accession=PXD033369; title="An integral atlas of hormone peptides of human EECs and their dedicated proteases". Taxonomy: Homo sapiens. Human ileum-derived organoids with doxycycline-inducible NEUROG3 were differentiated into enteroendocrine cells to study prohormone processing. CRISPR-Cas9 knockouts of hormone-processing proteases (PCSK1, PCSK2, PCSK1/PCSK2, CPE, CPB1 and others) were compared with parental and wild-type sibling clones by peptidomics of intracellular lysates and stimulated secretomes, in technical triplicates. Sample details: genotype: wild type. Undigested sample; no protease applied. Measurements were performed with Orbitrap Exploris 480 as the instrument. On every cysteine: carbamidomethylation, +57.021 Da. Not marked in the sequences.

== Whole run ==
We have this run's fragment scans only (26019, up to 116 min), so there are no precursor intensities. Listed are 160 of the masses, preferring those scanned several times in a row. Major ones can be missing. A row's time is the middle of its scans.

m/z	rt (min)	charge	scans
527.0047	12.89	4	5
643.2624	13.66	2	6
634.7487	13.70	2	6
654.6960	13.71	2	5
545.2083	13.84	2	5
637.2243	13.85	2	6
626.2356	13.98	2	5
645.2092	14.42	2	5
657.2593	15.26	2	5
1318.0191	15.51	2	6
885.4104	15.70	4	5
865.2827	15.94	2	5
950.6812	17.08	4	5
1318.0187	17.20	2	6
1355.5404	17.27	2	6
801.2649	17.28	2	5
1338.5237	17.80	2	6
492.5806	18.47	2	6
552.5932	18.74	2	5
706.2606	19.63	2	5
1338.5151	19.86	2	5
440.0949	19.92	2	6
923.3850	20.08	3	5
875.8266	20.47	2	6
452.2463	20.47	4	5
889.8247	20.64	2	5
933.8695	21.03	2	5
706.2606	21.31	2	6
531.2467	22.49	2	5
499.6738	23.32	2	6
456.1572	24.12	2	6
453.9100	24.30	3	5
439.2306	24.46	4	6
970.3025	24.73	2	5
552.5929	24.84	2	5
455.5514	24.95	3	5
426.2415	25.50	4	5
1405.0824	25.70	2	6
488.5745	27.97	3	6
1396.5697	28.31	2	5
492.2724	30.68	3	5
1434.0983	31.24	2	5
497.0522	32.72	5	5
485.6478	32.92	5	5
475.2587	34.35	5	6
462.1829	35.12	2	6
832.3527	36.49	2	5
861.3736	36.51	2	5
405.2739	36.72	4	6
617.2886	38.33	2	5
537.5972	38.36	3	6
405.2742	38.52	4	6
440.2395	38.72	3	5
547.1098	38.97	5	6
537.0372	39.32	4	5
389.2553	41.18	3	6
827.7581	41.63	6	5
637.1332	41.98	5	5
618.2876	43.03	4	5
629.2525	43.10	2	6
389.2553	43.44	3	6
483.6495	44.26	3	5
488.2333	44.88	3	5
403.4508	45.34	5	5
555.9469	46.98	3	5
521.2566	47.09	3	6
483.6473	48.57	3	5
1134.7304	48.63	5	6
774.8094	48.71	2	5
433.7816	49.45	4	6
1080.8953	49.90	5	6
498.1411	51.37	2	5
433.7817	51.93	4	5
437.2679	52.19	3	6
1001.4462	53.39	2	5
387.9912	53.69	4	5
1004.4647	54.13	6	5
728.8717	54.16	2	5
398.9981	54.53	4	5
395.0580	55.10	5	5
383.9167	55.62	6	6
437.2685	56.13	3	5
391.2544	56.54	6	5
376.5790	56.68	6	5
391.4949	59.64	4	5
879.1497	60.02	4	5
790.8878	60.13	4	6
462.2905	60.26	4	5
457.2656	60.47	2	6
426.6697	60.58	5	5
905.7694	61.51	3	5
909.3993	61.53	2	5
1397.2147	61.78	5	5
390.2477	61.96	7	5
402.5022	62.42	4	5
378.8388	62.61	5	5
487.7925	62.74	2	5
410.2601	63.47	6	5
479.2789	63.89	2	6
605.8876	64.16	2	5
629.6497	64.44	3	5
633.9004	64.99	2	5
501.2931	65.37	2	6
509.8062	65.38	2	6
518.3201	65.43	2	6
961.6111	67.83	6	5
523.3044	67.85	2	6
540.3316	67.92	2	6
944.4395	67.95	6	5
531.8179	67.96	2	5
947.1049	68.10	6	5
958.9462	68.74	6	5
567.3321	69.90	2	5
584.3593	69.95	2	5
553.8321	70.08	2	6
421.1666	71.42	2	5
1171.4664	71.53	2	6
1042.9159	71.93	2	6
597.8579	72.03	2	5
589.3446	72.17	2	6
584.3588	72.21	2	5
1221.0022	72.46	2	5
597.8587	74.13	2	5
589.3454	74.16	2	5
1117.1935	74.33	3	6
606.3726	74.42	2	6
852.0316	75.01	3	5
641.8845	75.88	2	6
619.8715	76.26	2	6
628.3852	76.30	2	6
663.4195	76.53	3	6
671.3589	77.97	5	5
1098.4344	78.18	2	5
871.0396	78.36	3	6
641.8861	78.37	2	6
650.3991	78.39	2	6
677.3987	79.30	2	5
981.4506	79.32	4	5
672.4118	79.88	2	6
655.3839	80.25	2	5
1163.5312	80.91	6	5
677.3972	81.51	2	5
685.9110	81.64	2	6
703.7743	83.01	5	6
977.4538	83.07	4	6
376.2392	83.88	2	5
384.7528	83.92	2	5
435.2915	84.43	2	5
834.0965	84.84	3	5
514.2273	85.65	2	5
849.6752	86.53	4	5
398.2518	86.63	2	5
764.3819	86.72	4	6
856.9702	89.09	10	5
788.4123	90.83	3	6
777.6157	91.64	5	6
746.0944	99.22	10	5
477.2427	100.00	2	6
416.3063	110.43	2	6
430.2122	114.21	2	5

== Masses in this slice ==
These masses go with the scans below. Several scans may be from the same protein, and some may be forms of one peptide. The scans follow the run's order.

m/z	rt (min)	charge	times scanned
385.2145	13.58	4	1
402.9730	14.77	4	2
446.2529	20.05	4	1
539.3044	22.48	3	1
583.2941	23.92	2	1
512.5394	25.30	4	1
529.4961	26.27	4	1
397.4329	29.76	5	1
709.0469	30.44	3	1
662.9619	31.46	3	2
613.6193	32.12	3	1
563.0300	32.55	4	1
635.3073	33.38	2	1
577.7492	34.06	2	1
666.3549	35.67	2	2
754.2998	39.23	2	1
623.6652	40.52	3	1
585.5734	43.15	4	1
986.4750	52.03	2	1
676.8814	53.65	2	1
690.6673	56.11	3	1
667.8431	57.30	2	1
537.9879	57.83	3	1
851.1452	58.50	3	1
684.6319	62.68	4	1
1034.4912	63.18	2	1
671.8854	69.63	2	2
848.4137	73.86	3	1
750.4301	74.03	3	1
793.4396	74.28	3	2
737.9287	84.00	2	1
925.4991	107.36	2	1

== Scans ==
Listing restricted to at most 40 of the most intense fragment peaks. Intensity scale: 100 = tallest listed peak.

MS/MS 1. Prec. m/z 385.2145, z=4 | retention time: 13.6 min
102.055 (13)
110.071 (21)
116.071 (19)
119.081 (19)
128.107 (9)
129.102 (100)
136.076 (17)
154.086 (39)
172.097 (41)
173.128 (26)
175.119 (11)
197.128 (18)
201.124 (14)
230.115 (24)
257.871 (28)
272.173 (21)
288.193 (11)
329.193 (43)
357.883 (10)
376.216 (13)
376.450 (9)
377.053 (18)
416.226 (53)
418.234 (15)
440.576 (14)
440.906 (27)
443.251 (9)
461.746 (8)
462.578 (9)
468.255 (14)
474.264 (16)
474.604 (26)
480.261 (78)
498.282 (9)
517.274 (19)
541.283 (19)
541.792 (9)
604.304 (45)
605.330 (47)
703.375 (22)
First choice: VTQKSYKVSTSGPR
Reliability: 99%
Other contenders: none
Marked peaks:
136.076: immonium Y
173.128: a2
175.119: y1
201.124: b2
230.115: int. TQ
272.173: y2
329.193: y3
416.226: y4
418.234: b7^2
480.261: y13^3
517.274: y5
541.283: y10^2
604.304: y6
605.330: b11^2
703.375: y7

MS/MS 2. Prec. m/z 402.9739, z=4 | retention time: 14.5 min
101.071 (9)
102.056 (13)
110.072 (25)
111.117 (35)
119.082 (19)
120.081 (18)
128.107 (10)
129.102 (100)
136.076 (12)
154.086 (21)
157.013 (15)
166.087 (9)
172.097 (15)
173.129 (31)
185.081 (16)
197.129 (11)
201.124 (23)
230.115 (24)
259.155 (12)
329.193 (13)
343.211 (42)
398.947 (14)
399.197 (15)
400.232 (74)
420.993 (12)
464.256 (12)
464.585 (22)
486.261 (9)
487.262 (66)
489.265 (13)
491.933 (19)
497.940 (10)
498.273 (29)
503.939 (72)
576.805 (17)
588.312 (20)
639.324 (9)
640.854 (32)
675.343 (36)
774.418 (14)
Relative to scan 1, this peptide measures about 71.04 Da heavier. Shared peaks include scan 1's b2. Shifted by that mass: that scan's y2 to 343.211 (y3 here), y3 to 400.232 (y4 here), y4 to 487.262 (y5 here), y5 to 588.312 (y6 here), y6 to 675.343 (y7 here).
First choice: VTQKSYKVSTSGPRA
Reliability: 99%
Other contenders: none
Marked peaks:
101.071: immonium Q
136.076: immonium Y
173.129: a2
201.124: b2
230.115: int. TQ
343.211: y3
400.232: y4
487.262: y5
503.939: y14^3
576.805: y11^2
588.312: y6
640.854: y12^2
675.343: y7
774.418: y8

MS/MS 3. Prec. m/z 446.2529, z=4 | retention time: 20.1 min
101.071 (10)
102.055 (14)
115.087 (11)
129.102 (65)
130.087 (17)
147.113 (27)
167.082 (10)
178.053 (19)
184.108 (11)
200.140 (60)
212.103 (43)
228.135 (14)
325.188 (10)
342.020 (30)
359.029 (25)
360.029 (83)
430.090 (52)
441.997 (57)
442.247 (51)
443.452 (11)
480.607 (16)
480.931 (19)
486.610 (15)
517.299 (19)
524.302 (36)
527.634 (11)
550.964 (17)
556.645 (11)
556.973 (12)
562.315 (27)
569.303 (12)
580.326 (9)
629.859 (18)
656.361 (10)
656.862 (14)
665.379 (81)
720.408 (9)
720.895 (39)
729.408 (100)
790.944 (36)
First choice: PNIQAVRTQEKEQIK
Reliability: 99%
Other contenders: none
Marked peaks:
101.071: immonium Q
102.055: immonium E
129.102: y1-H2O
130.087: y1-NH3
147.113: y1
184.108: a2
200.140: int. NI-CO
212.103: b2
228.135: int. NI
325.188: b3
441.997: precursor-NH3^4
442.247: precursor-NH3^4 isotope
486.610: y12^3
517.299: y4
524.302: y13^3
562.315: y14^3
569.303: b10^2
580.326: y9^2
629.859: y10^2
656.862: y11-NH3^2
665.379: y11^2
720.408: y12-H2O^2
720.895: y12-NH3^2
729.408: y12^2

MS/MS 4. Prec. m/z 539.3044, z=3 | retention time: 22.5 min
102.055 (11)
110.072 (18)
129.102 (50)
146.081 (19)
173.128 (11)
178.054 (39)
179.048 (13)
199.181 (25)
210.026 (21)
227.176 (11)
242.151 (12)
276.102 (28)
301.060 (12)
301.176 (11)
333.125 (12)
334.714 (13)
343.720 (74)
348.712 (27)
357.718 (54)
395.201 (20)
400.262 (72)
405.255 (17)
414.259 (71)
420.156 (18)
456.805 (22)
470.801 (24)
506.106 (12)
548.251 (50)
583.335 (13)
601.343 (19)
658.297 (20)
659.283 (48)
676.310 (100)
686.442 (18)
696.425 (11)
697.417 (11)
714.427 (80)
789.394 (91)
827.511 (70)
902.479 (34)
First choice: KRQTSILIQKSGPC
Reliability: 99%
Other contenders: none
Marked peaks:
179.048: y1
199.181: int. IL-CO
227.176: int. IL
242.151: int. IQ
276.102: y2
301.176: b5^2
333.125: y3
348.712: b6-H2O^2
357.718: b6^2
395.201: y7^2
405.255: b7-H2O^2
414.259: b7^2
420.156: y4
470.801: b8^2
548.251: y5
583.335: b5-H2O
601.343: b5
658.297: y6-H2O
659.283: y6-NH3
676.310: y6
714.427: b6
789.394: y7
827.511: b7
902.479: y8

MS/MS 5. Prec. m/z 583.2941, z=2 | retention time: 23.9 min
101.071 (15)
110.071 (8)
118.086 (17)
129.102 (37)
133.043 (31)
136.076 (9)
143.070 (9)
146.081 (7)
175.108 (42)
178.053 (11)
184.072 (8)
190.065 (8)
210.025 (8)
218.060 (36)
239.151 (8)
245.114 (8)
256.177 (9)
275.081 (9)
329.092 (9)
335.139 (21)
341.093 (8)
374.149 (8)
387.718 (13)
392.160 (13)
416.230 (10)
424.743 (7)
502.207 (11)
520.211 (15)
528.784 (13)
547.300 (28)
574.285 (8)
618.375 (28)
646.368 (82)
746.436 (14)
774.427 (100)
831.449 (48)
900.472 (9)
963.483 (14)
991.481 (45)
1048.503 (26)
First choice: VRQYVQGCGV
Reliability: 99%
Other contenders: none
Marked peaks:
101.071: immonium Q
118.086: y1
133.043: immonium C(cam)
136.076: immonium Y
175.108: y2
190.065: int. GC-CO
218.060: int. GC
239.151: b2-NH3
256.177: b2
275.081: int. GCG
335.139: y3
374.149: y4-H2O
387.718: b6^2
392.160: y4
416.230: b7^2
547.300: b4
574.285: precursor-H2O^2
618.375: a5
646.368: b5
746.436: a6
774.427: b6
831.449: b7
963.483: a8
991.481: b8
1048.503: b9

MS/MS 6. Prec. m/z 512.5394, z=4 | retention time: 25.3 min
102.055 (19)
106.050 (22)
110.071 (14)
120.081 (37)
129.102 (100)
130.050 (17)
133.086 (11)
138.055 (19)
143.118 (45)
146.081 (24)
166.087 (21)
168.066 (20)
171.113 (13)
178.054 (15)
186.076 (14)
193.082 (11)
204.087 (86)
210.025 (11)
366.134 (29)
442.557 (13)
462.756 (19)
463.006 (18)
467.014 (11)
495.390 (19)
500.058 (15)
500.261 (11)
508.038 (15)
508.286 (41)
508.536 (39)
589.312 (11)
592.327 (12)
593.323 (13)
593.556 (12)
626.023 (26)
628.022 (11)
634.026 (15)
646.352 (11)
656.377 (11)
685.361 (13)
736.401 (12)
First choice: AVRTQEKEQIKTLNNKF
Reliability: 90%
Other contenders: none
Marked peaks:
102.055: immonium E
120.081: immonium F
143.118: a2
166.087: y1
171.113: b2
462.756: b8-H2O^2
508.038: precursor-H2O^4
508.286: precursor-NH3^4
508.536: precursor-NH3^4 isotope
592.327: b10^2
628.022: b16^3
656.377: b11^2
685.361: b6
736.401: y6

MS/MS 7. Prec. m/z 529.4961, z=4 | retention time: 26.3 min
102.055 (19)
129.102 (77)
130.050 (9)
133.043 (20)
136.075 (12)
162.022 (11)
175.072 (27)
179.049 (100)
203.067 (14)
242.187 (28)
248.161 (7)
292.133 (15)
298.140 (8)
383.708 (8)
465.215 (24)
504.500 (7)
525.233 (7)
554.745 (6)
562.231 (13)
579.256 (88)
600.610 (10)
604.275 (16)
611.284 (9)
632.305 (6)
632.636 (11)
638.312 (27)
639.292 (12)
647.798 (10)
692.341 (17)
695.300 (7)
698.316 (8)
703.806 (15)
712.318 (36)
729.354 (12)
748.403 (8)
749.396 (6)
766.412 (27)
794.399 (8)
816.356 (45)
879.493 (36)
First choice: DSLGREAKCYNELNGCTK
Reliability: 90%
Other contenders: none
Marked peaks:
102.055: immonium E
129.102: y1-H2O
133.043: immonium C(cam)
136.075: immonium Y
175.072: a2
203.067: b2
248.161: y2
298.140: b3-H2O
465.215: y4
562.231: y5-NH3
579.256: y5
600.610: y15^3
638.312: y16^3
647.798: b11^2
692.341: y6
703.806: b12-NH3^2
712.318: b12^2
729.354: b7

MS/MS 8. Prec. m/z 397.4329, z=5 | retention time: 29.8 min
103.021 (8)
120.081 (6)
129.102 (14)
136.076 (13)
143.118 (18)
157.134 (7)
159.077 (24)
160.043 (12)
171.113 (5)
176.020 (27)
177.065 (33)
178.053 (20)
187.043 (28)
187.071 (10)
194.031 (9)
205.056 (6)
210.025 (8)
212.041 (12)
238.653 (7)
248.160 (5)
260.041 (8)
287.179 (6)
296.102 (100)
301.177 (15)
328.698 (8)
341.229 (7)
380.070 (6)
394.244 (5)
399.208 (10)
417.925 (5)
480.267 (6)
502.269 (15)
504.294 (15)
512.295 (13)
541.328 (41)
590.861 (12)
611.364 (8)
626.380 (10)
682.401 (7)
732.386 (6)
First choice: ALRYPMAVGLNKGHKVTK
Reliability: 90%
Other contenders: none
Marked peaks:
129.102: y1-H2O
136.076: immonium Y
157.134: a2
248.160: y2
301.177: b5^2
341.229: b3
394.244: y11^3
399.208: int. PMAV
417.925: y12^3
480.267: b9^2
504.294: b4
541.328: y10^2
590.861: y11^2
626.380: y12^2
732.386: b6

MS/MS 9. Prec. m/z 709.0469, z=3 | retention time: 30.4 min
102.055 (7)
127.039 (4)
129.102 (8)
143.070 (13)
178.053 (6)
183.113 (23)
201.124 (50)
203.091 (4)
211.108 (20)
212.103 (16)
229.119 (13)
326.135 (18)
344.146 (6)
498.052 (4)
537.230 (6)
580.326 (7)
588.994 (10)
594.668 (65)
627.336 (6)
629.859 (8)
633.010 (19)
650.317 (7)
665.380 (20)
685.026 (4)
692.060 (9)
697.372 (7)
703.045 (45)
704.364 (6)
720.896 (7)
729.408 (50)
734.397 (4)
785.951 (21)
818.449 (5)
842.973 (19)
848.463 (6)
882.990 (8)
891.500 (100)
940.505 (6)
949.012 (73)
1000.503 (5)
Compared with scan 3, the neutral mass is about 343.14 Da heavier. The peaks in common include that scan's y9^2, y10^2, y11^2 and y12^2.
First choice: EVDPNIQAVRTQEKEQIK
Reliability: 90%
Other contenders: none
Marked peaks:
102.055: a1
129.102: y1-H2O
201.124: a2
211.108: b2-H2O
212.103: int. PN
229.119: b2
326.135: b3-H2O
344.146: b3
537.230: b5-H2O
580.326: y9^2
594.668: y15^3
629.859: y10^2
633.010: y16^3
650.317: b6-H2O
665.380: y11^2
703.045: precursor-H2O^3
720.896: y12-NH3^2
729.408: y12^2
785.951: y13^2
842.973: y14^2
882.990: y15-NH3^2
891.500: y15^2
940.505: y16-NH3^2
949.012: y16^2

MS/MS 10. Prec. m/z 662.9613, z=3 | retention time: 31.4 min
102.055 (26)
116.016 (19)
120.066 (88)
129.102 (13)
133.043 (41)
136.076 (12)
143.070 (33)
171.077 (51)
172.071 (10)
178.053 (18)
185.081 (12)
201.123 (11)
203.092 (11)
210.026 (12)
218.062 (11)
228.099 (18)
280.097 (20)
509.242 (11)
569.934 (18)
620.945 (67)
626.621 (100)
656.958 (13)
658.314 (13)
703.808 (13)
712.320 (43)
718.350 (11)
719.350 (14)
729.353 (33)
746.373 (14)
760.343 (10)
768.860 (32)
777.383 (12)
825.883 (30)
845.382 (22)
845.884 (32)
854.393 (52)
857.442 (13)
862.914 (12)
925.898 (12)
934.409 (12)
Relative to scan 7, the neutral mass is about 128.09 Da lighter. Recurring here: that scan's b7 and b12^2. Moved by the same mass: scan 7's y2 to 120.066 (y1 here).
First choice: DSLGREAKCYNELNGCT
Reliability: 99%
Other contenders: none
Marked peaks:
102.055: y1-H2O
120.066: y1
133.043: immonium C(cam)
136.076: immonium Y
172.071: int. NG
201.123: int. SL
218.062: int. GC
280.097: y2
509.242: b9^2
656.958: precursor-H2O^3
658.314: b6
703.808: b12-NH3^2
712.320: b12^2
729.353: b7
760.343: b13-NH3^2
768.860: b13^2
825.883: b14^2
845.382: b15-H2O^2
845.884: b15-NH3^2
854.393: b15^2
857.442: b8
925.898: b16-NH3^2
934.409: b16^2

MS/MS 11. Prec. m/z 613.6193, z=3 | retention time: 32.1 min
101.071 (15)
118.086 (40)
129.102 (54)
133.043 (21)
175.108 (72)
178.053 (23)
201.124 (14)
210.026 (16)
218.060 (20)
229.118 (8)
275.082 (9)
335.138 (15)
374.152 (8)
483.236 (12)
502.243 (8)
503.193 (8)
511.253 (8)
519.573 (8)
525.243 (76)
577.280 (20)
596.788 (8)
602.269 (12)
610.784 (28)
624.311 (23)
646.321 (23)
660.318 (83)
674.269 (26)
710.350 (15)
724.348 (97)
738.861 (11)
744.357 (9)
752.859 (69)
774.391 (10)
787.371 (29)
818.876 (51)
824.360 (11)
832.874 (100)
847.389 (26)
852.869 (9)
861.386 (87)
Compared with scan 5, the neutral mass is about 673.26 Da heavier. The peaks in common include scan 5's y1, y2 and y3. Shifted by that mass, divided by the ion's charge: that scan's b6^2 to 724.348 (b11^2 here), b7^2 to 752.859 (b12^2 here).
First choice: CQNRDVRQYVQGCGV
Reliability: 99%
Other contenders: none
Marked peaks:
101.071: immonium Q
118.086: y1
133.043: a1
175.108: y2
218.060: int. GC
275.082: int. GCG
335.138: y3
374.152: y4-H2O
503.193: y5-NH3
525.243: y9-NH3^2
610.784: b9^2
660.318: b10^2
674.269: b5
710.350: y12-NH3^2
724.348: b11^2
752.859: b12^2
824.360: b13-NH3^2
832.874: b13^2
852.869: b14-NH3^2
861.386: b14^2

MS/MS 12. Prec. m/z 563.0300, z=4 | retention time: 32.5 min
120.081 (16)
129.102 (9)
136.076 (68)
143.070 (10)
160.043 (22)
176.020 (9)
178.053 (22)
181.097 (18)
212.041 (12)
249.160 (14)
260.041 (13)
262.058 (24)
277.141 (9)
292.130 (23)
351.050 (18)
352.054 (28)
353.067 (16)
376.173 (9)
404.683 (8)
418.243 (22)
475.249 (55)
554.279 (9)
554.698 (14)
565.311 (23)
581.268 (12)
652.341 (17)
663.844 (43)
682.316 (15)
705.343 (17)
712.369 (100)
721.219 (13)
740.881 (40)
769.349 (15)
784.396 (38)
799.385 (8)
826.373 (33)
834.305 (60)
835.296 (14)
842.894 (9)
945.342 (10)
First choice: SSRSYTSGPGSRISSSSFSRVG
Reliability: 90%
Other contenders: none
Marked peaks:
120.081: immonium F
136.076: immonium Y
376.173: b7-H2O^2
404.683: b8-H2O^2
418.243: y4
475.249: y14^3
565.311: y5
581.268: b5
652.341: y6
663.844: y13^2
682.316: b6
712.369: y14^2
740.881: y15^2
769.349: b7
784.396: y16^2
799.385: b16^2
826.373: b8
842.894: b17^2

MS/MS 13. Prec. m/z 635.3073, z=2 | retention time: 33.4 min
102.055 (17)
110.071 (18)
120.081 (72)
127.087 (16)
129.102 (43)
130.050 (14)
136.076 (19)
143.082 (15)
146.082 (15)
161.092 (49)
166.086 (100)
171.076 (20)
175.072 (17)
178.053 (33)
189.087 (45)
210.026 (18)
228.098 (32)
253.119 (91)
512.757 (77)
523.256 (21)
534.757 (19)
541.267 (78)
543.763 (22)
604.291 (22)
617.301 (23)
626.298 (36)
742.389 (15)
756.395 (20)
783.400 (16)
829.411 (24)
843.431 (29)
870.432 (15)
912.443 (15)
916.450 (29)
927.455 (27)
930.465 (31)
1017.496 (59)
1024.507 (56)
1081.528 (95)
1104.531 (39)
First choice: TSGPGSRISSSSF
Reliability: 99%
Other contenders: none
Marked peaks:
120.081: immonium F
161.092: a2
166.086: y1
171.076: b2-H2O
175.072: int. SS
189.087: b2
228.098: b3-H2O
253.119: y2
512.757: y10^2
541.267: y11^2
543.763: b12-H2O^2
626.298: precursor-H2O^2
756.395: b8
783.400: y7
843.431: b9
870.432: y8
927.455: y9
930.465: b10
1017.496: b11
1024.507: y10
1081.528: y11
1104.531: b12

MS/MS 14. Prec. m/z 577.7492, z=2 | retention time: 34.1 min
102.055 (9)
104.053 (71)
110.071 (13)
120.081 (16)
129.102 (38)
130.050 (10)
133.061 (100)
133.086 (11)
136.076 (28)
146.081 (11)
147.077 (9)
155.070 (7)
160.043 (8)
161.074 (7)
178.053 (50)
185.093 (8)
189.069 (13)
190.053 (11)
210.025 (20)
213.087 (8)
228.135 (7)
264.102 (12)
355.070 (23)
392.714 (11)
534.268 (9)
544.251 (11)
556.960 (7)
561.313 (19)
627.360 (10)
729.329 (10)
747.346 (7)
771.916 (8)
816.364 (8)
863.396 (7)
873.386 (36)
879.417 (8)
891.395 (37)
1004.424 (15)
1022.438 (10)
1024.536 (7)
First choice: GGLGGGYGGASGMGG
Reliability: 90%
Other contenders: none
Marked peaks:
104.053: immonium M
133.061: y2
136.076: immonium Y
161.074: int. GM-CO
189.069: int. GM
228.135: b3
264.102: y3
544.251: b7-H2O
729.329: b10-H2O
747.346: b10
816.364: b11-H2O
863.396: a12
873.386: b12-H2O
891.395: b12
1004.424: b13-H2O
1022.438: b13

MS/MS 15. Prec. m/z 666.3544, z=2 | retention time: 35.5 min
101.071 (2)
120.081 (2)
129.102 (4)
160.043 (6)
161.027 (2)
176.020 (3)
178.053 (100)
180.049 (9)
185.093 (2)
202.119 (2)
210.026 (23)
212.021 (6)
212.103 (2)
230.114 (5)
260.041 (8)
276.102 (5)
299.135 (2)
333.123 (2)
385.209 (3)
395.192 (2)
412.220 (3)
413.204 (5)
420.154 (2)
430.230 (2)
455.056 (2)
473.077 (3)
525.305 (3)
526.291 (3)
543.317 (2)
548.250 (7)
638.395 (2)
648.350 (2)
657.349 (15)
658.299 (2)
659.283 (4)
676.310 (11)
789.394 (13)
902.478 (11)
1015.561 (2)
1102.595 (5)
Against scan 4, this peptide measures about 284.20 Da lighter. The peaks in common include scan 4's y2, y3, y4, y5, y6, y7 and y8. Moved by the same mass: that scan's b6 to 430.230 (b4 here), b7 to 543.317 (b5 here).
First choice: QTSILIQKSGPC
Reliability: 99%
Other contenders: none
Marked peaks:
101.071: a1
202.119: a2
212.103: b2-H2O
230.114: b2
276.102: y2
299.135: b3-H2O
333.123: y3
412.220: b4-H2O
413.204: b4-NH3
420.154: y4
430.230: b4
525.305: b5-H2O
526.291: b5-NH3
543.317: b5
548.250: y5
657.349: precursor-H2O^2
658.299: y6-H2O
659.283: y6-NH3
676.310: y6
789.394: y7
902.478: y8
1015.561: y9
1102.595: y10

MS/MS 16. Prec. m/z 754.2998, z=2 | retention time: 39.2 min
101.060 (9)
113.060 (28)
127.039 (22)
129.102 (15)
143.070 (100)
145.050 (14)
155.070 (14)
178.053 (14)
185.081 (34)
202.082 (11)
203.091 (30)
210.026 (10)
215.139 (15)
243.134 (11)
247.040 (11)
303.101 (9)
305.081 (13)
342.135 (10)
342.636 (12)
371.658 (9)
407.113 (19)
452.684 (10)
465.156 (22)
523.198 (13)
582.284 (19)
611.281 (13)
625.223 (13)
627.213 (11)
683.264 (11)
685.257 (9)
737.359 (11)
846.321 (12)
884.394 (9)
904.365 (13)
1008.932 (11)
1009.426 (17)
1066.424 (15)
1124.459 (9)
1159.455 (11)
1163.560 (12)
First choice: SNFDCCLGYTDR
Reliability: 85%
Other contenders: none
Marked peaks:
202.082: b2
611.281: y5
884.394: y7
1159.455: y9

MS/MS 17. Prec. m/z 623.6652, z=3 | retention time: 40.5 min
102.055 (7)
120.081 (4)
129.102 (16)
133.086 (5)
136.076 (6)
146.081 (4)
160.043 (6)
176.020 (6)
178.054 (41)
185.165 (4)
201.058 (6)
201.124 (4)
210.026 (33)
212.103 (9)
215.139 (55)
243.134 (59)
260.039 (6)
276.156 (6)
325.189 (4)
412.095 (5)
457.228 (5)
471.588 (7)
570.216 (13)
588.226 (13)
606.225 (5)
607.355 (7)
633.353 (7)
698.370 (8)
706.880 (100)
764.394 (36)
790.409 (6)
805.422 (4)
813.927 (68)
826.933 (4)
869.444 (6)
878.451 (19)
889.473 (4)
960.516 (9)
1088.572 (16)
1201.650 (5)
First choice: LEVDPNIQAVRTQEKE
Reliability: 99%
Other contenders: none
Marked peaks:
102.055: immonium E
212.103: int. PN
215.139: a2
243.134: b2
276.156: y2
325.189: int. PNI
457.228: b4
698.370: y12-NH3^2
706.880: y12^2
764.394: y13^2
790.409: y6
813.927: y14^2
869.444: y15-H2O^2
878.451: y15^2
889.473: y7
960.516: y8
1088.572: y9
1201.650: y10

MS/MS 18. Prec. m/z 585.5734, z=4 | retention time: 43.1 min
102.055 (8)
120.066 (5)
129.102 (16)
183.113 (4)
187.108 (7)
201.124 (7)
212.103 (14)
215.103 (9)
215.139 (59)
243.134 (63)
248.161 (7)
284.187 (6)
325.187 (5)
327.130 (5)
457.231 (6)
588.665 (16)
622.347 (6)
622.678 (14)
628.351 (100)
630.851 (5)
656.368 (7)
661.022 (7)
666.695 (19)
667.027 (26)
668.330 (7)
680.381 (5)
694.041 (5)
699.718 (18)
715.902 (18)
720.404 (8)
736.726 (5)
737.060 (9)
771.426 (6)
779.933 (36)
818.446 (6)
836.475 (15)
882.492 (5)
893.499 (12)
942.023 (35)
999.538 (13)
Relative to scan 17, the neutral mass is about 470.29 Da heavier. Recurring here: scan 17's b2 and b4. Moved by the same mass, divided by the ion's charge: that scan's y12^2 to 942.023 (y16^2 here), y13^2 to 999.538 (y17^2 here).
First choice: LEVDPNIQAVRTQEKEQIKT
Reliability: 99%
Other contenders: none
Marked peaks:
102.055: y1-H2O
120.066: y1
187.108: int. VD-CO
212.103: int. PN
215.103: int. VD
215.139: a2
243.134: b2
248.161: y2
325.187: int. PNI
327.130: int. DPN
457.231: b4
628.351: y16^3
630.851: y10^2
666.695: y17^3
667.027: y17^3 isotope
668.330: b6
680.381: y11^2
699.718: y18^3
715.902: y12^2
771.426: y13-NH3^2
779.933: y13^2
836.475: y14^2
893.499: y15^2
942.023: y16^2
999.538: y17^2

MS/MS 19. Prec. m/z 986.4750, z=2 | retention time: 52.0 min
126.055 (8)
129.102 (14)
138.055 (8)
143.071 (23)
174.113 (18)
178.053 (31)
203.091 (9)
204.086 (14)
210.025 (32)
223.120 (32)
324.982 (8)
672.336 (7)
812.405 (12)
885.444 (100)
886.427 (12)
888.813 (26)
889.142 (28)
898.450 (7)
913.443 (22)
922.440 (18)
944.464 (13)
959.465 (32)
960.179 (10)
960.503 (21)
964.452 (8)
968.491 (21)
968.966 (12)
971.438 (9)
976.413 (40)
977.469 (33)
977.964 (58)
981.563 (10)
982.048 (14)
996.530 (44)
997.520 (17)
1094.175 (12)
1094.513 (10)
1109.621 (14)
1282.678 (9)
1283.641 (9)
First choice: SDAASQRMEPRAPWIEQ
Reliability: 85%
Other contenders: none
Marked peaks:
672.336: y5
885.444: y15^2
913.443: b16^2
976.413: b9
977.469: precursor-H2O^2
977.964: precursor-NH3^2
996.530: y8

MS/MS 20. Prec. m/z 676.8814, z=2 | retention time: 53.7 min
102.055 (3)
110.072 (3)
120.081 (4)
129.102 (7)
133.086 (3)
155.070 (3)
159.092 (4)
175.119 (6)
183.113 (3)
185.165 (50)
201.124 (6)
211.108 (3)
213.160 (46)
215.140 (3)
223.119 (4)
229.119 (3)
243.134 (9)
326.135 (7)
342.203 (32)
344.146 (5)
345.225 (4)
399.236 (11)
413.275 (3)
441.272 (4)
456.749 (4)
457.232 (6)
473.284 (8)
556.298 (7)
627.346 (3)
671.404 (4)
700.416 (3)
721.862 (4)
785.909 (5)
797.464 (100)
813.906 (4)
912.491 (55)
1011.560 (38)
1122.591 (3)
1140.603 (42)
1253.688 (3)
First choice: VLEVDPNIQAVR
Reliability: 99%
Other contenders: none
Marked peaks:
102.055: immonium E
175.119: y1
185.165: a2
201.124: int. EV-CO
211.108: int. EV-H2O
213.160: b2
215.140: int. LE-CO
229.119: int. EV
243.134: int. LE
326.135: int. EVD-H2O
342.203: b3
344.146: int. EVD
345.225: y3
399.236: y7^2
413.275: a4
441.272: b4
456.749: y8^2
457.232: int. LEVD
473.284: y4
556.298: b5
627.346: y11^2
700.416: y6
797.464: y7
912.491: y8
1011.560: y9
1122.591: y10-H2O
1140.603: y10
1253.688: y11

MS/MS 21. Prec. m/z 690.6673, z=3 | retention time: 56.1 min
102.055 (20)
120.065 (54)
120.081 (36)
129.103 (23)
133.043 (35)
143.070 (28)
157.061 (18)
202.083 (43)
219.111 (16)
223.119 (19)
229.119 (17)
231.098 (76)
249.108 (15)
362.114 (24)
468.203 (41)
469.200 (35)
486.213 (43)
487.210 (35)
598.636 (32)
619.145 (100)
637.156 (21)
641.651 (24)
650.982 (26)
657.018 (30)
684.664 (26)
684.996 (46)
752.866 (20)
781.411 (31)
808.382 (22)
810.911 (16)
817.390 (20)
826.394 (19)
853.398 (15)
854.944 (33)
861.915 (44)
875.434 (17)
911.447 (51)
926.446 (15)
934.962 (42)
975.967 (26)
First choice: SNCFAIRHFENKFAVET
Reliability: 99%
Other contenders: none
Marked peaks:
102.055: y1-H2O
120.065: y1
120.081: immonium F
133.043: immonium C(cam)
202.083: b2
219.111: int. FA
229.119: int. VE
231.098: y2-H2O
249.108: y2
362.114: b3
684.664: precursor-H2O^3
684.996: precursor-NH3^3
752.866: b12^2
781.411: y13^2
817.390: b13-H2O^2
826.394: b13^2
853.398: b14-NH3^2
854.944: y14^2
861.915: b14^2
911.447: b15^2
926.446: y15-NH3^2
934.962: y15^2
975.967: b16^2

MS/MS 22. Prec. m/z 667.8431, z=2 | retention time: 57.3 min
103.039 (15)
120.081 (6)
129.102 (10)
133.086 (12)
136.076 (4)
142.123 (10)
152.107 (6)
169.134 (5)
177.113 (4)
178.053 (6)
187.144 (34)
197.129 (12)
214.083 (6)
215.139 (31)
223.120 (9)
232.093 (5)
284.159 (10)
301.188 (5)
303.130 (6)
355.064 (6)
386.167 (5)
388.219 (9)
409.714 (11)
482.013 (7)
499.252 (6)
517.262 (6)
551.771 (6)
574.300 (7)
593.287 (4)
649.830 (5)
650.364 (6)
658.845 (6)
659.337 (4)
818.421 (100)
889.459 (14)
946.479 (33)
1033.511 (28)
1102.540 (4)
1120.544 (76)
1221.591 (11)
First choice: LTSSGAPFWSGPK
Reliability: 99%
Other contenders: none
Marked peaks:
120.081: immonium F
129.102: y1-H2O
187.144: a2
197.129: b2-H2O
214.083: int. SSG-H2O
215.139: b2
232.093: int. SSG
284.159: b3-H2O
301.188: y3
303.130: int. SSGA
388.219: y4
409.714: y7^2
499.252: b6-H2O
517.262: b6
551.771: y11-H2O^2
574.300: y5
818.421: y7
889.459: y8
946.479: y9
1033.511: y10
1102.540: y11-H2O
1120.544: y11
1221.591: y12

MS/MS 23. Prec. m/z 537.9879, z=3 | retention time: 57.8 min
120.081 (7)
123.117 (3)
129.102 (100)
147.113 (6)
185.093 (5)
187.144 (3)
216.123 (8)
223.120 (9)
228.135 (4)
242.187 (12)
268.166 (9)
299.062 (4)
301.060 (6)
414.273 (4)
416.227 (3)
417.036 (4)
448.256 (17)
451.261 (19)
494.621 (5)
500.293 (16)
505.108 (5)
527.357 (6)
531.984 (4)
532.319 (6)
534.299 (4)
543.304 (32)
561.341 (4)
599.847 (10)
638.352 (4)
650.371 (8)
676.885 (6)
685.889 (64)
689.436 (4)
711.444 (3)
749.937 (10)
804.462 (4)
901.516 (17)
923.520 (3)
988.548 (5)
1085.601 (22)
First choice: LKATLPSPDKLPGFK
Reliability: 99%
Other contenders: none
Marked peaks:
120.081: immonium F
129.102: y1-H2O
147.113: y1
185.093: int. PS
242.187: b2
268.166: int. LPG
414.273: b4
448.256: y4
451.261: y8^2
500.293: y14^3
527.357: b5
531.984: precursor-H2O^3
532.319: precursor-H2O^3 isotope
534.299: y10-H2O^2
543.304: y10^2
561.341: y5
599.847: y11^2
638.352: int. PSPDKL
650.371: y12^2
676.885: y13-H2O^2
685.889: y13^2
689.436: y6
711.444: b7
749.937: y14^2
804.462: y7
901.516: y8
923.520: b9
988.548: y9
1085.601: y10

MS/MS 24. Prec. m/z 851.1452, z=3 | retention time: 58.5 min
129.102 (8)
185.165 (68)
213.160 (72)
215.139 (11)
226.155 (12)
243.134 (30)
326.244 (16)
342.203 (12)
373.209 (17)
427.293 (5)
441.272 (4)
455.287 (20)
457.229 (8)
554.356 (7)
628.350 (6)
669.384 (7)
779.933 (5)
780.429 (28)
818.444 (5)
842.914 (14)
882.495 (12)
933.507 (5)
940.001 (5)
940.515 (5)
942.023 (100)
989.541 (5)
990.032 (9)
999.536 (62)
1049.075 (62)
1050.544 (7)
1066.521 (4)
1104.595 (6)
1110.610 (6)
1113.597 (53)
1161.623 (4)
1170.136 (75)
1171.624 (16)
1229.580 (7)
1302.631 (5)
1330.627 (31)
Relative to scan 18, this peptide measures about 212.15 Da heavier. Recurring here: scan 18's y13^2, y16^2 and y17^2. Moved by the same mass: scan 18's b2 to 455.287 (b4 here), b4 to 669.384 (b6 here).
First choice: LVLEVDPNIQAVRTQEKEQIKT
Reliability: 90%
Other contenders: none
Marked peaks:
185.165: a2
213.160: b2
215.139: int. LE-CO
243.134: int. LE
326.244: b3
342.203: int. VLE
427.293: a4
441.272: int. VLEV
455.287: b4
457.229: int. LEVD
554.356: b5
669.384: b6
779.933: y13^2
780.429: y20^3
933.507: y16-NH3^2
942.023: y16^2
999.536: y17^2
1049.075: y18^2
1104.595: y9
1113.597: y19^2
1161.623: y20-NH3^2
1170.136: y20^2

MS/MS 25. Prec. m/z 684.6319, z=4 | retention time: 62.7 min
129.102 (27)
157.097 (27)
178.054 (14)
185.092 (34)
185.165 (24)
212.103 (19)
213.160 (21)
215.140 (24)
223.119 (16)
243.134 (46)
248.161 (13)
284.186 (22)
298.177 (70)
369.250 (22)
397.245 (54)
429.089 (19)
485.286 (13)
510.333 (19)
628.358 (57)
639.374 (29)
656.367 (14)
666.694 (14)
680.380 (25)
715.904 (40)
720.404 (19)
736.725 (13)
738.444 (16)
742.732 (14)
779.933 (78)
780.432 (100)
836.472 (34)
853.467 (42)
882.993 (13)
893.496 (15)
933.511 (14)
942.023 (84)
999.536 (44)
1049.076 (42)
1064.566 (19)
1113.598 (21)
Relative to scan 24, the neutral mass is about 184.08 Da heavier. Shared peaks include that scan's y13^2, y16^2, y17^2, y18^2, y19^2 and y20^3. Shifted by that mass: that scan's b2 to 397.245 (b4 here), b3 to 510.333 (b5 here), b4 to 639.374 (b6 here), b5 to 738.444 (b7 here), b6 to 853.467 (b8 here).
First choice: SPLVLEVDPNIQAVRTQEKEQIKT
Reliability: 95%
Other contenders: none
Marked peaks:
157.097: a2
185.092: b2
185.165: int. LV-CO
212.103: int. PN
213.160: int. LV
215.140: int. LE-CO
243.134: int. LE
248.161: y2
298.177: b3
369.250: a4
397.245: b4
485.286: int. VRTQ
510.333: b5
628.358: y16^3
639.374: b6
666.694: y17^3
680.380: y11^2
715.904: y12^2
738.444: b7
742.732: y19^3
779.933: y13^2
780.432: y20^3
836.472: y14^2
853.467: b8
893.496: y15^2
933.511: y16-NH3^2
942.023: y16^2
999.536: y17^2
1049.076: y18^2
1064.566: b10
1113.598: y19^2

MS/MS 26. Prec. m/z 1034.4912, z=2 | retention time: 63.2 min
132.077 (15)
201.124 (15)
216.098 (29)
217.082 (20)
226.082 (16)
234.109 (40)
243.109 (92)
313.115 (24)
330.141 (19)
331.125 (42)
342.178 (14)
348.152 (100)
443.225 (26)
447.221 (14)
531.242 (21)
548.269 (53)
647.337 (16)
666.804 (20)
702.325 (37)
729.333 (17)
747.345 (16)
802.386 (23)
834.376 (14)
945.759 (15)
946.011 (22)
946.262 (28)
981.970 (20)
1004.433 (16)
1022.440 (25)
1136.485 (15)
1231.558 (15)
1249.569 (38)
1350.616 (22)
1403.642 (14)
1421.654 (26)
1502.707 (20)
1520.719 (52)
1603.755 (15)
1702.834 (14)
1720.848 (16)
First choice: GGLGGGYGGASGMGGITAVTVNQS
Reliability: 99%
Other contenders: none
Marked peaks:
201.124: int. VT
216.098: y2-H2O
217.082: y2-NH3
234.109: y2
243.109: int. NQ
330.141: y3-H2O
331.125: y3-NH3
342.178: b5
348.152: y3
443.225: int. TVNQ
447.221: y4
531.242: y5-NH3
548.269: y5
647.337: y6
729.333: b10-H2O
747.345: b10
834.376: b11
1004.433: b13-H2O
1022.440: b13
1136.485: b15
1231.558: b16-H2O
1249.569: b16
1350.616: b17
1403.642: b18-H2O
1421.654: b18
1502.707: b19-H2O
1520.719: b19
1603.755: b20-H2O
1702.834: b21-H2O
1720.848: b21

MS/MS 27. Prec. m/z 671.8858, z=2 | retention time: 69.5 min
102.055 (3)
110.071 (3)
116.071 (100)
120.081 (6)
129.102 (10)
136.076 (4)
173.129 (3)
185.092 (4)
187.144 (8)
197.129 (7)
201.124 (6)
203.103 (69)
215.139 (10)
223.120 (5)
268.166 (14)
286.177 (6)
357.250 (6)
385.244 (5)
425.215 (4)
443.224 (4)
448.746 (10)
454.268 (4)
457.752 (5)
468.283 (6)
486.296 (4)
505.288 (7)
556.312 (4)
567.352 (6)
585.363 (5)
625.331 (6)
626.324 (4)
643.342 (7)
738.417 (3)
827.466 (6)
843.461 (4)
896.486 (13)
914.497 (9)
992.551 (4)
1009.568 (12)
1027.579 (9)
First choice: ITAVTVNQSLLSP
Reliability: 99%
Other contenders: none
Marked peaks:
116.071: y1
173.129: int. VT-CO
185.092: y2-H2O
187.144: a2
197.129: b2-H2O
201.124: int. VT
203.103: y2
215.139: b2
268.166: b3-H2O
286.177: b3
357.250: a4
385.244: b4
443.224: int. TVNQ
468.283: b5-H2O
486.296: b5
567.352: b6-H2O
585.363: b6
827.466: b8
896.486: b9-H2O
914.497: b9
1009.568: b10-H2O
1027.579: b10

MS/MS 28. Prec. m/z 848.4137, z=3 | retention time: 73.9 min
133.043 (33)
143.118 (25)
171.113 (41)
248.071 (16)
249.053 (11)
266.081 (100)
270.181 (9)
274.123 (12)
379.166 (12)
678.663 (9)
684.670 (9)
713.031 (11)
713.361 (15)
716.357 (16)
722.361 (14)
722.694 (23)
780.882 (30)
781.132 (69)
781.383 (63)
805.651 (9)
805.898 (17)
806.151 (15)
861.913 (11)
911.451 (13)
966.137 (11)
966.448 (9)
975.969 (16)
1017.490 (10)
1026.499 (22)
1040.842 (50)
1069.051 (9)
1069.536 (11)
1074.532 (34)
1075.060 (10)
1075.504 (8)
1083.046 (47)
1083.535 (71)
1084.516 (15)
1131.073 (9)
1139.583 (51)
Compared with scan 21, the neutral mass is about 473.24 Da heavier. Shared peaks include that scan's b14^2, b15^2 and b16^2.
First choice: SNCFAIRHFENKFAVETLICS
Reliability: 90%
Other contenders: none
Marked peaks:
133.043: immonium C(cam)
248.071: y2-H2O
266.081: y2
379.166: y3
861.913: b14^2
911.451: b15^2
975.969: b16^2
1017.490: b17-H2O^2
1026.499: b17^2
1074.532: b18-NH3^2
1083.046: b18^2
1131.073: b19-NH3^2
1139.583: b19^2

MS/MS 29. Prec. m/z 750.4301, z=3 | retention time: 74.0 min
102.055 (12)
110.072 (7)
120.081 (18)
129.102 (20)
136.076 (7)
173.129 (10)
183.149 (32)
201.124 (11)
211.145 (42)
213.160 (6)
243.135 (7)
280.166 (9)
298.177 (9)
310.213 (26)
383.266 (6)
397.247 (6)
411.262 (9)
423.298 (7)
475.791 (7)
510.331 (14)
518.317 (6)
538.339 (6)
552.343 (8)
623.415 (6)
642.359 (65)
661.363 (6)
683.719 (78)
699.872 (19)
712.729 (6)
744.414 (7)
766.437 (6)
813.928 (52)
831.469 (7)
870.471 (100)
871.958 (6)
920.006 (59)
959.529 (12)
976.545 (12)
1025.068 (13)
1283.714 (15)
First choice: LSPLVLEVDPNIQAVRTQEK
Reliability: 90%
Other contenders: none
Marked peaks:
102.055: immonium E
129.102: y1-H2O
173.129: a2
183.149: int. PL-CO
201.124: b2
211.145: int. PL
213.160: int. LV
243.135: int. LE
280.166: b3-H2O
298.177: b3
310.213: int. PLV
383.266: a4
397.247: int. SPLV
411.262: b4
423.298: int. PLVL
510.331: b5
552.343: int. PLVLE
623.415: b6
642.359: y11^2
661.363: y5
683.719: y18^3
699.872: y12^2
712.729: y19^3
744.414: precursor-H2O^3
813.928: y14^2
831.469: y7
870.471: y15^2
920.006: y16^2
959.529: y8
976.545: y17^2
1025.068: y18^2
1283.714: y11

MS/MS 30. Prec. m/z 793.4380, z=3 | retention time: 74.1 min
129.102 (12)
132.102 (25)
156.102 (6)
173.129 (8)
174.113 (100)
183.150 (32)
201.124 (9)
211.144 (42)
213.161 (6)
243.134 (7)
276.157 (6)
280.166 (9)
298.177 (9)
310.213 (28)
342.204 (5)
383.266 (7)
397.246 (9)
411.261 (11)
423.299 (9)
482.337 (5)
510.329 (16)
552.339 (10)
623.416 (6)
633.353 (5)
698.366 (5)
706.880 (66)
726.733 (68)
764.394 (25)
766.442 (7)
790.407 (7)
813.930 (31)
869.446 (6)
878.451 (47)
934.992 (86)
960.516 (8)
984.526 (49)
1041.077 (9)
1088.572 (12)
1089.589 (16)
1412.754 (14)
Relative to scan 29, this peptide measures about 129.02 Da heavier. Recurring here: that scan's b2, b3, b4, b5 and b6. Shifted by that mass, divided by the ion's charge: scan 29's y8 to 1088.572 (y9 here), y11 to 1412.754 (y12 here), y11^2 to 706.880 (y12^2 here), y12^2 to 764.394 (y13^2 here), y14^2 to 878.451 (y15^2 here).
First choice: LSPLVLEVDPNIQAVRTQEKE
Reliability: 99%
Other contenders: none
Marked peaks:
173.129: a2
183.150: int. PL-CO
201.124: b2
211.144: int. PL
213.161: int. LV
243.134: int. LE
276.157: y2
280.166: b3-H2O
298.177: b3
310.213: int. PLV
342.204: int. VLE
383.266: a4
397.246: int. SPLV
411.261: b4
423.299: int. PLVL
482.337: a5
510.329: b5
552.339: int. PLVLE
623.416: b6
698.366: y12-NH3^2
706.880: y12^2
726.733: y19^3
764.394: y13^2
790.407: y6
813.930: y14^2
869.446: y15-H2O^2
878.451: y15^2
934.992: y16^2
960.516: y8
984.526: y17^2
1041.077: y18^2
1088.572: y9
1089.589: y19^2
1412.754: y12

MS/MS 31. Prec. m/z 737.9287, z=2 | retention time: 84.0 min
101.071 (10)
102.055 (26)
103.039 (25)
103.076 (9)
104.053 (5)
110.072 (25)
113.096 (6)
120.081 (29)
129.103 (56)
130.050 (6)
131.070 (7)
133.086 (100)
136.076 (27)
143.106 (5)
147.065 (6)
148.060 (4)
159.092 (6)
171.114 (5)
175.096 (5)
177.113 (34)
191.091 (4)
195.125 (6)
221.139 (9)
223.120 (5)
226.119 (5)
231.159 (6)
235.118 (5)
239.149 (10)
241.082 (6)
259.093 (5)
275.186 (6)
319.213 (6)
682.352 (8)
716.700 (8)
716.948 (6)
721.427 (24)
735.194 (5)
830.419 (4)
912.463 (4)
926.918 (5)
First choice: none found

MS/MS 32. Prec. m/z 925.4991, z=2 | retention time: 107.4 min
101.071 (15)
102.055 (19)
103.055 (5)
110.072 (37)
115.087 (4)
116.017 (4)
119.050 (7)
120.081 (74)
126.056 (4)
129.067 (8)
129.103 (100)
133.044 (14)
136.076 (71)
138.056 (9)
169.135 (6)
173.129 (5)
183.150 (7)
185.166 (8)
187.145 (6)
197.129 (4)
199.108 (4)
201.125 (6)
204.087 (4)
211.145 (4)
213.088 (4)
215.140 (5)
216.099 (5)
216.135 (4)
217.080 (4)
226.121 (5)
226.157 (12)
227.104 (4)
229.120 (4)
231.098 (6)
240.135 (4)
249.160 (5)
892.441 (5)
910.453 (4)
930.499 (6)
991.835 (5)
First choice: unidentified

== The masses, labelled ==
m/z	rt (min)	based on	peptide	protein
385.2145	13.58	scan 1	VTQKSYKVSTSGPR	KRT8 (or a close relative)
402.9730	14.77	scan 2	VTQKSYKVSTSGPRA	KRT8 (or a close relative)
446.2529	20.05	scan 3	PNIQAVRTQEKEQIK	KRT8 (or a close relative)
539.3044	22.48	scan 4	KRQTSILIQKSGPC	SPINK1
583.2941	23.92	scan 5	VRQYVQGCGV	LYZ
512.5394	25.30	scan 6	AVRTQEKEQIKTLNNKF	KRT8 (or a close relative)
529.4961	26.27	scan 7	DSLGREAKCYNELNGCTK	SPINK1
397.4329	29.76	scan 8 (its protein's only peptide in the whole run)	ALRYPMAVGLNKGHKVTK	RPL36 (rests on one peptide)
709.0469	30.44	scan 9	EVDPNIQAVRTQEKEQIK	KRT8 (or a close relative)
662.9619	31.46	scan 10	DSLGREAKCYNELNGCT	SPINK1
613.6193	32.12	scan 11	CQNRDVRQYVQGCGV	LYZ
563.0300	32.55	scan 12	SSRSYTSGPGSRISSSSFSRVG	KRT8 (or a close relative)
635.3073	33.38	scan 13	TSGPGSRISSSSF	KRT8 (or a close relative)
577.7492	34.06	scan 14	GGLGGGYGGASGMGG	KRT8 (or a close relative)
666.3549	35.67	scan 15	QTSILIQKSGPC	SPINK1
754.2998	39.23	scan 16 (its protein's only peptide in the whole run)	SNFDCCLGYTDR	CCL20 (rests on one peptide)
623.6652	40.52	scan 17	LEVDPNIQAVRTQEKE	KRT8 (or a close relative)
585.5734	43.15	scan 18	LEVDPNIQAVRTQEKEQIKT	KRT8 (or a close relative)
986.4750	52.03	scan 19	SDAASQRMEPRAPWIEQ	HLA-A
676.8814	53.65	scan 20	VLEVDPNIQAVR	KRT8 (or a close relative)
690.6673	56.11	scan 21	SNCFAIRHFENKFAVET	ITM2B
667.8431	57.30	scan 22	LTSSGAPFWSGPK	UBA1
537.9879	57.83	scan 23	LKATLPSPDKLPGFK	UBA1
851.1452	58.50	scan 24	LVLEVDPNIQAVRTQEKEQIKT	KRT8 (or a close relative)
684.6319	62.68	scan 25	SPLVLEVDPNIQAVRTQEKEQIKT	KRT8 (or a close relative)
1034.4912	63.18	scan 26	GGLGGGYGGASGMGGITAVTVNQS	KRT8 (or a close relative)
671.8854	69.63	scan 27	ITAVTVNQSLLSP	KRT8 (or a close relative)
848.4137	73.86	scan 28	SNCFAIRHFENKFAVETLICS	ITM2B
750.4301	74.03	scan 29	LSPLVLEVDPNIQAVRTQEK	KRT8 (or a close relative)
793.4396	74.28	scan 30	LSPLVLEVDPNIQAVRTQEKE	KRT8 (or a close relative)
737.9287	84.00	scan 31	not assigned	-
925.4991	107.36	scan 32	not assigned	-

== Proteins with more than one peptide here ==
- Scans 1, 2, 3, 6, 9, 12, 13, 14, 17, 18, 20, 24, 25, 26, 27, 29 and 30: 17 peptides of Keratin, type II cytoskeletal 8 (KRT8, P05787). These scans cover residues 5-19, 21-42 and 48-102 of its 483 residues.
- Scans 4, 7, 10 and 15: 4 peptides of Serine protease inhibitor Kazal-type 1 (SPINK1, P00995). These scans cover residues 24-41 and 66-79 of its 79 residues.
- Scans 5 and 11: 2 peptides of Lysozyme C (LYZ, P61626). These scans cover residues 134-148 of its 148 residues.
- Scans 21 and 28: 2 peptides of Integral membrane protein 2B (ITM2B, Q9Y287). These scans cover residues 246-266 of its 266 residues.
- Scans 22 and 23: 2 peptides of Ubiquitin-like modifier-activating enzyme 1 (UBA1, P22314). These scans cover residues 734-746 and 829-843 of its 1058 residues.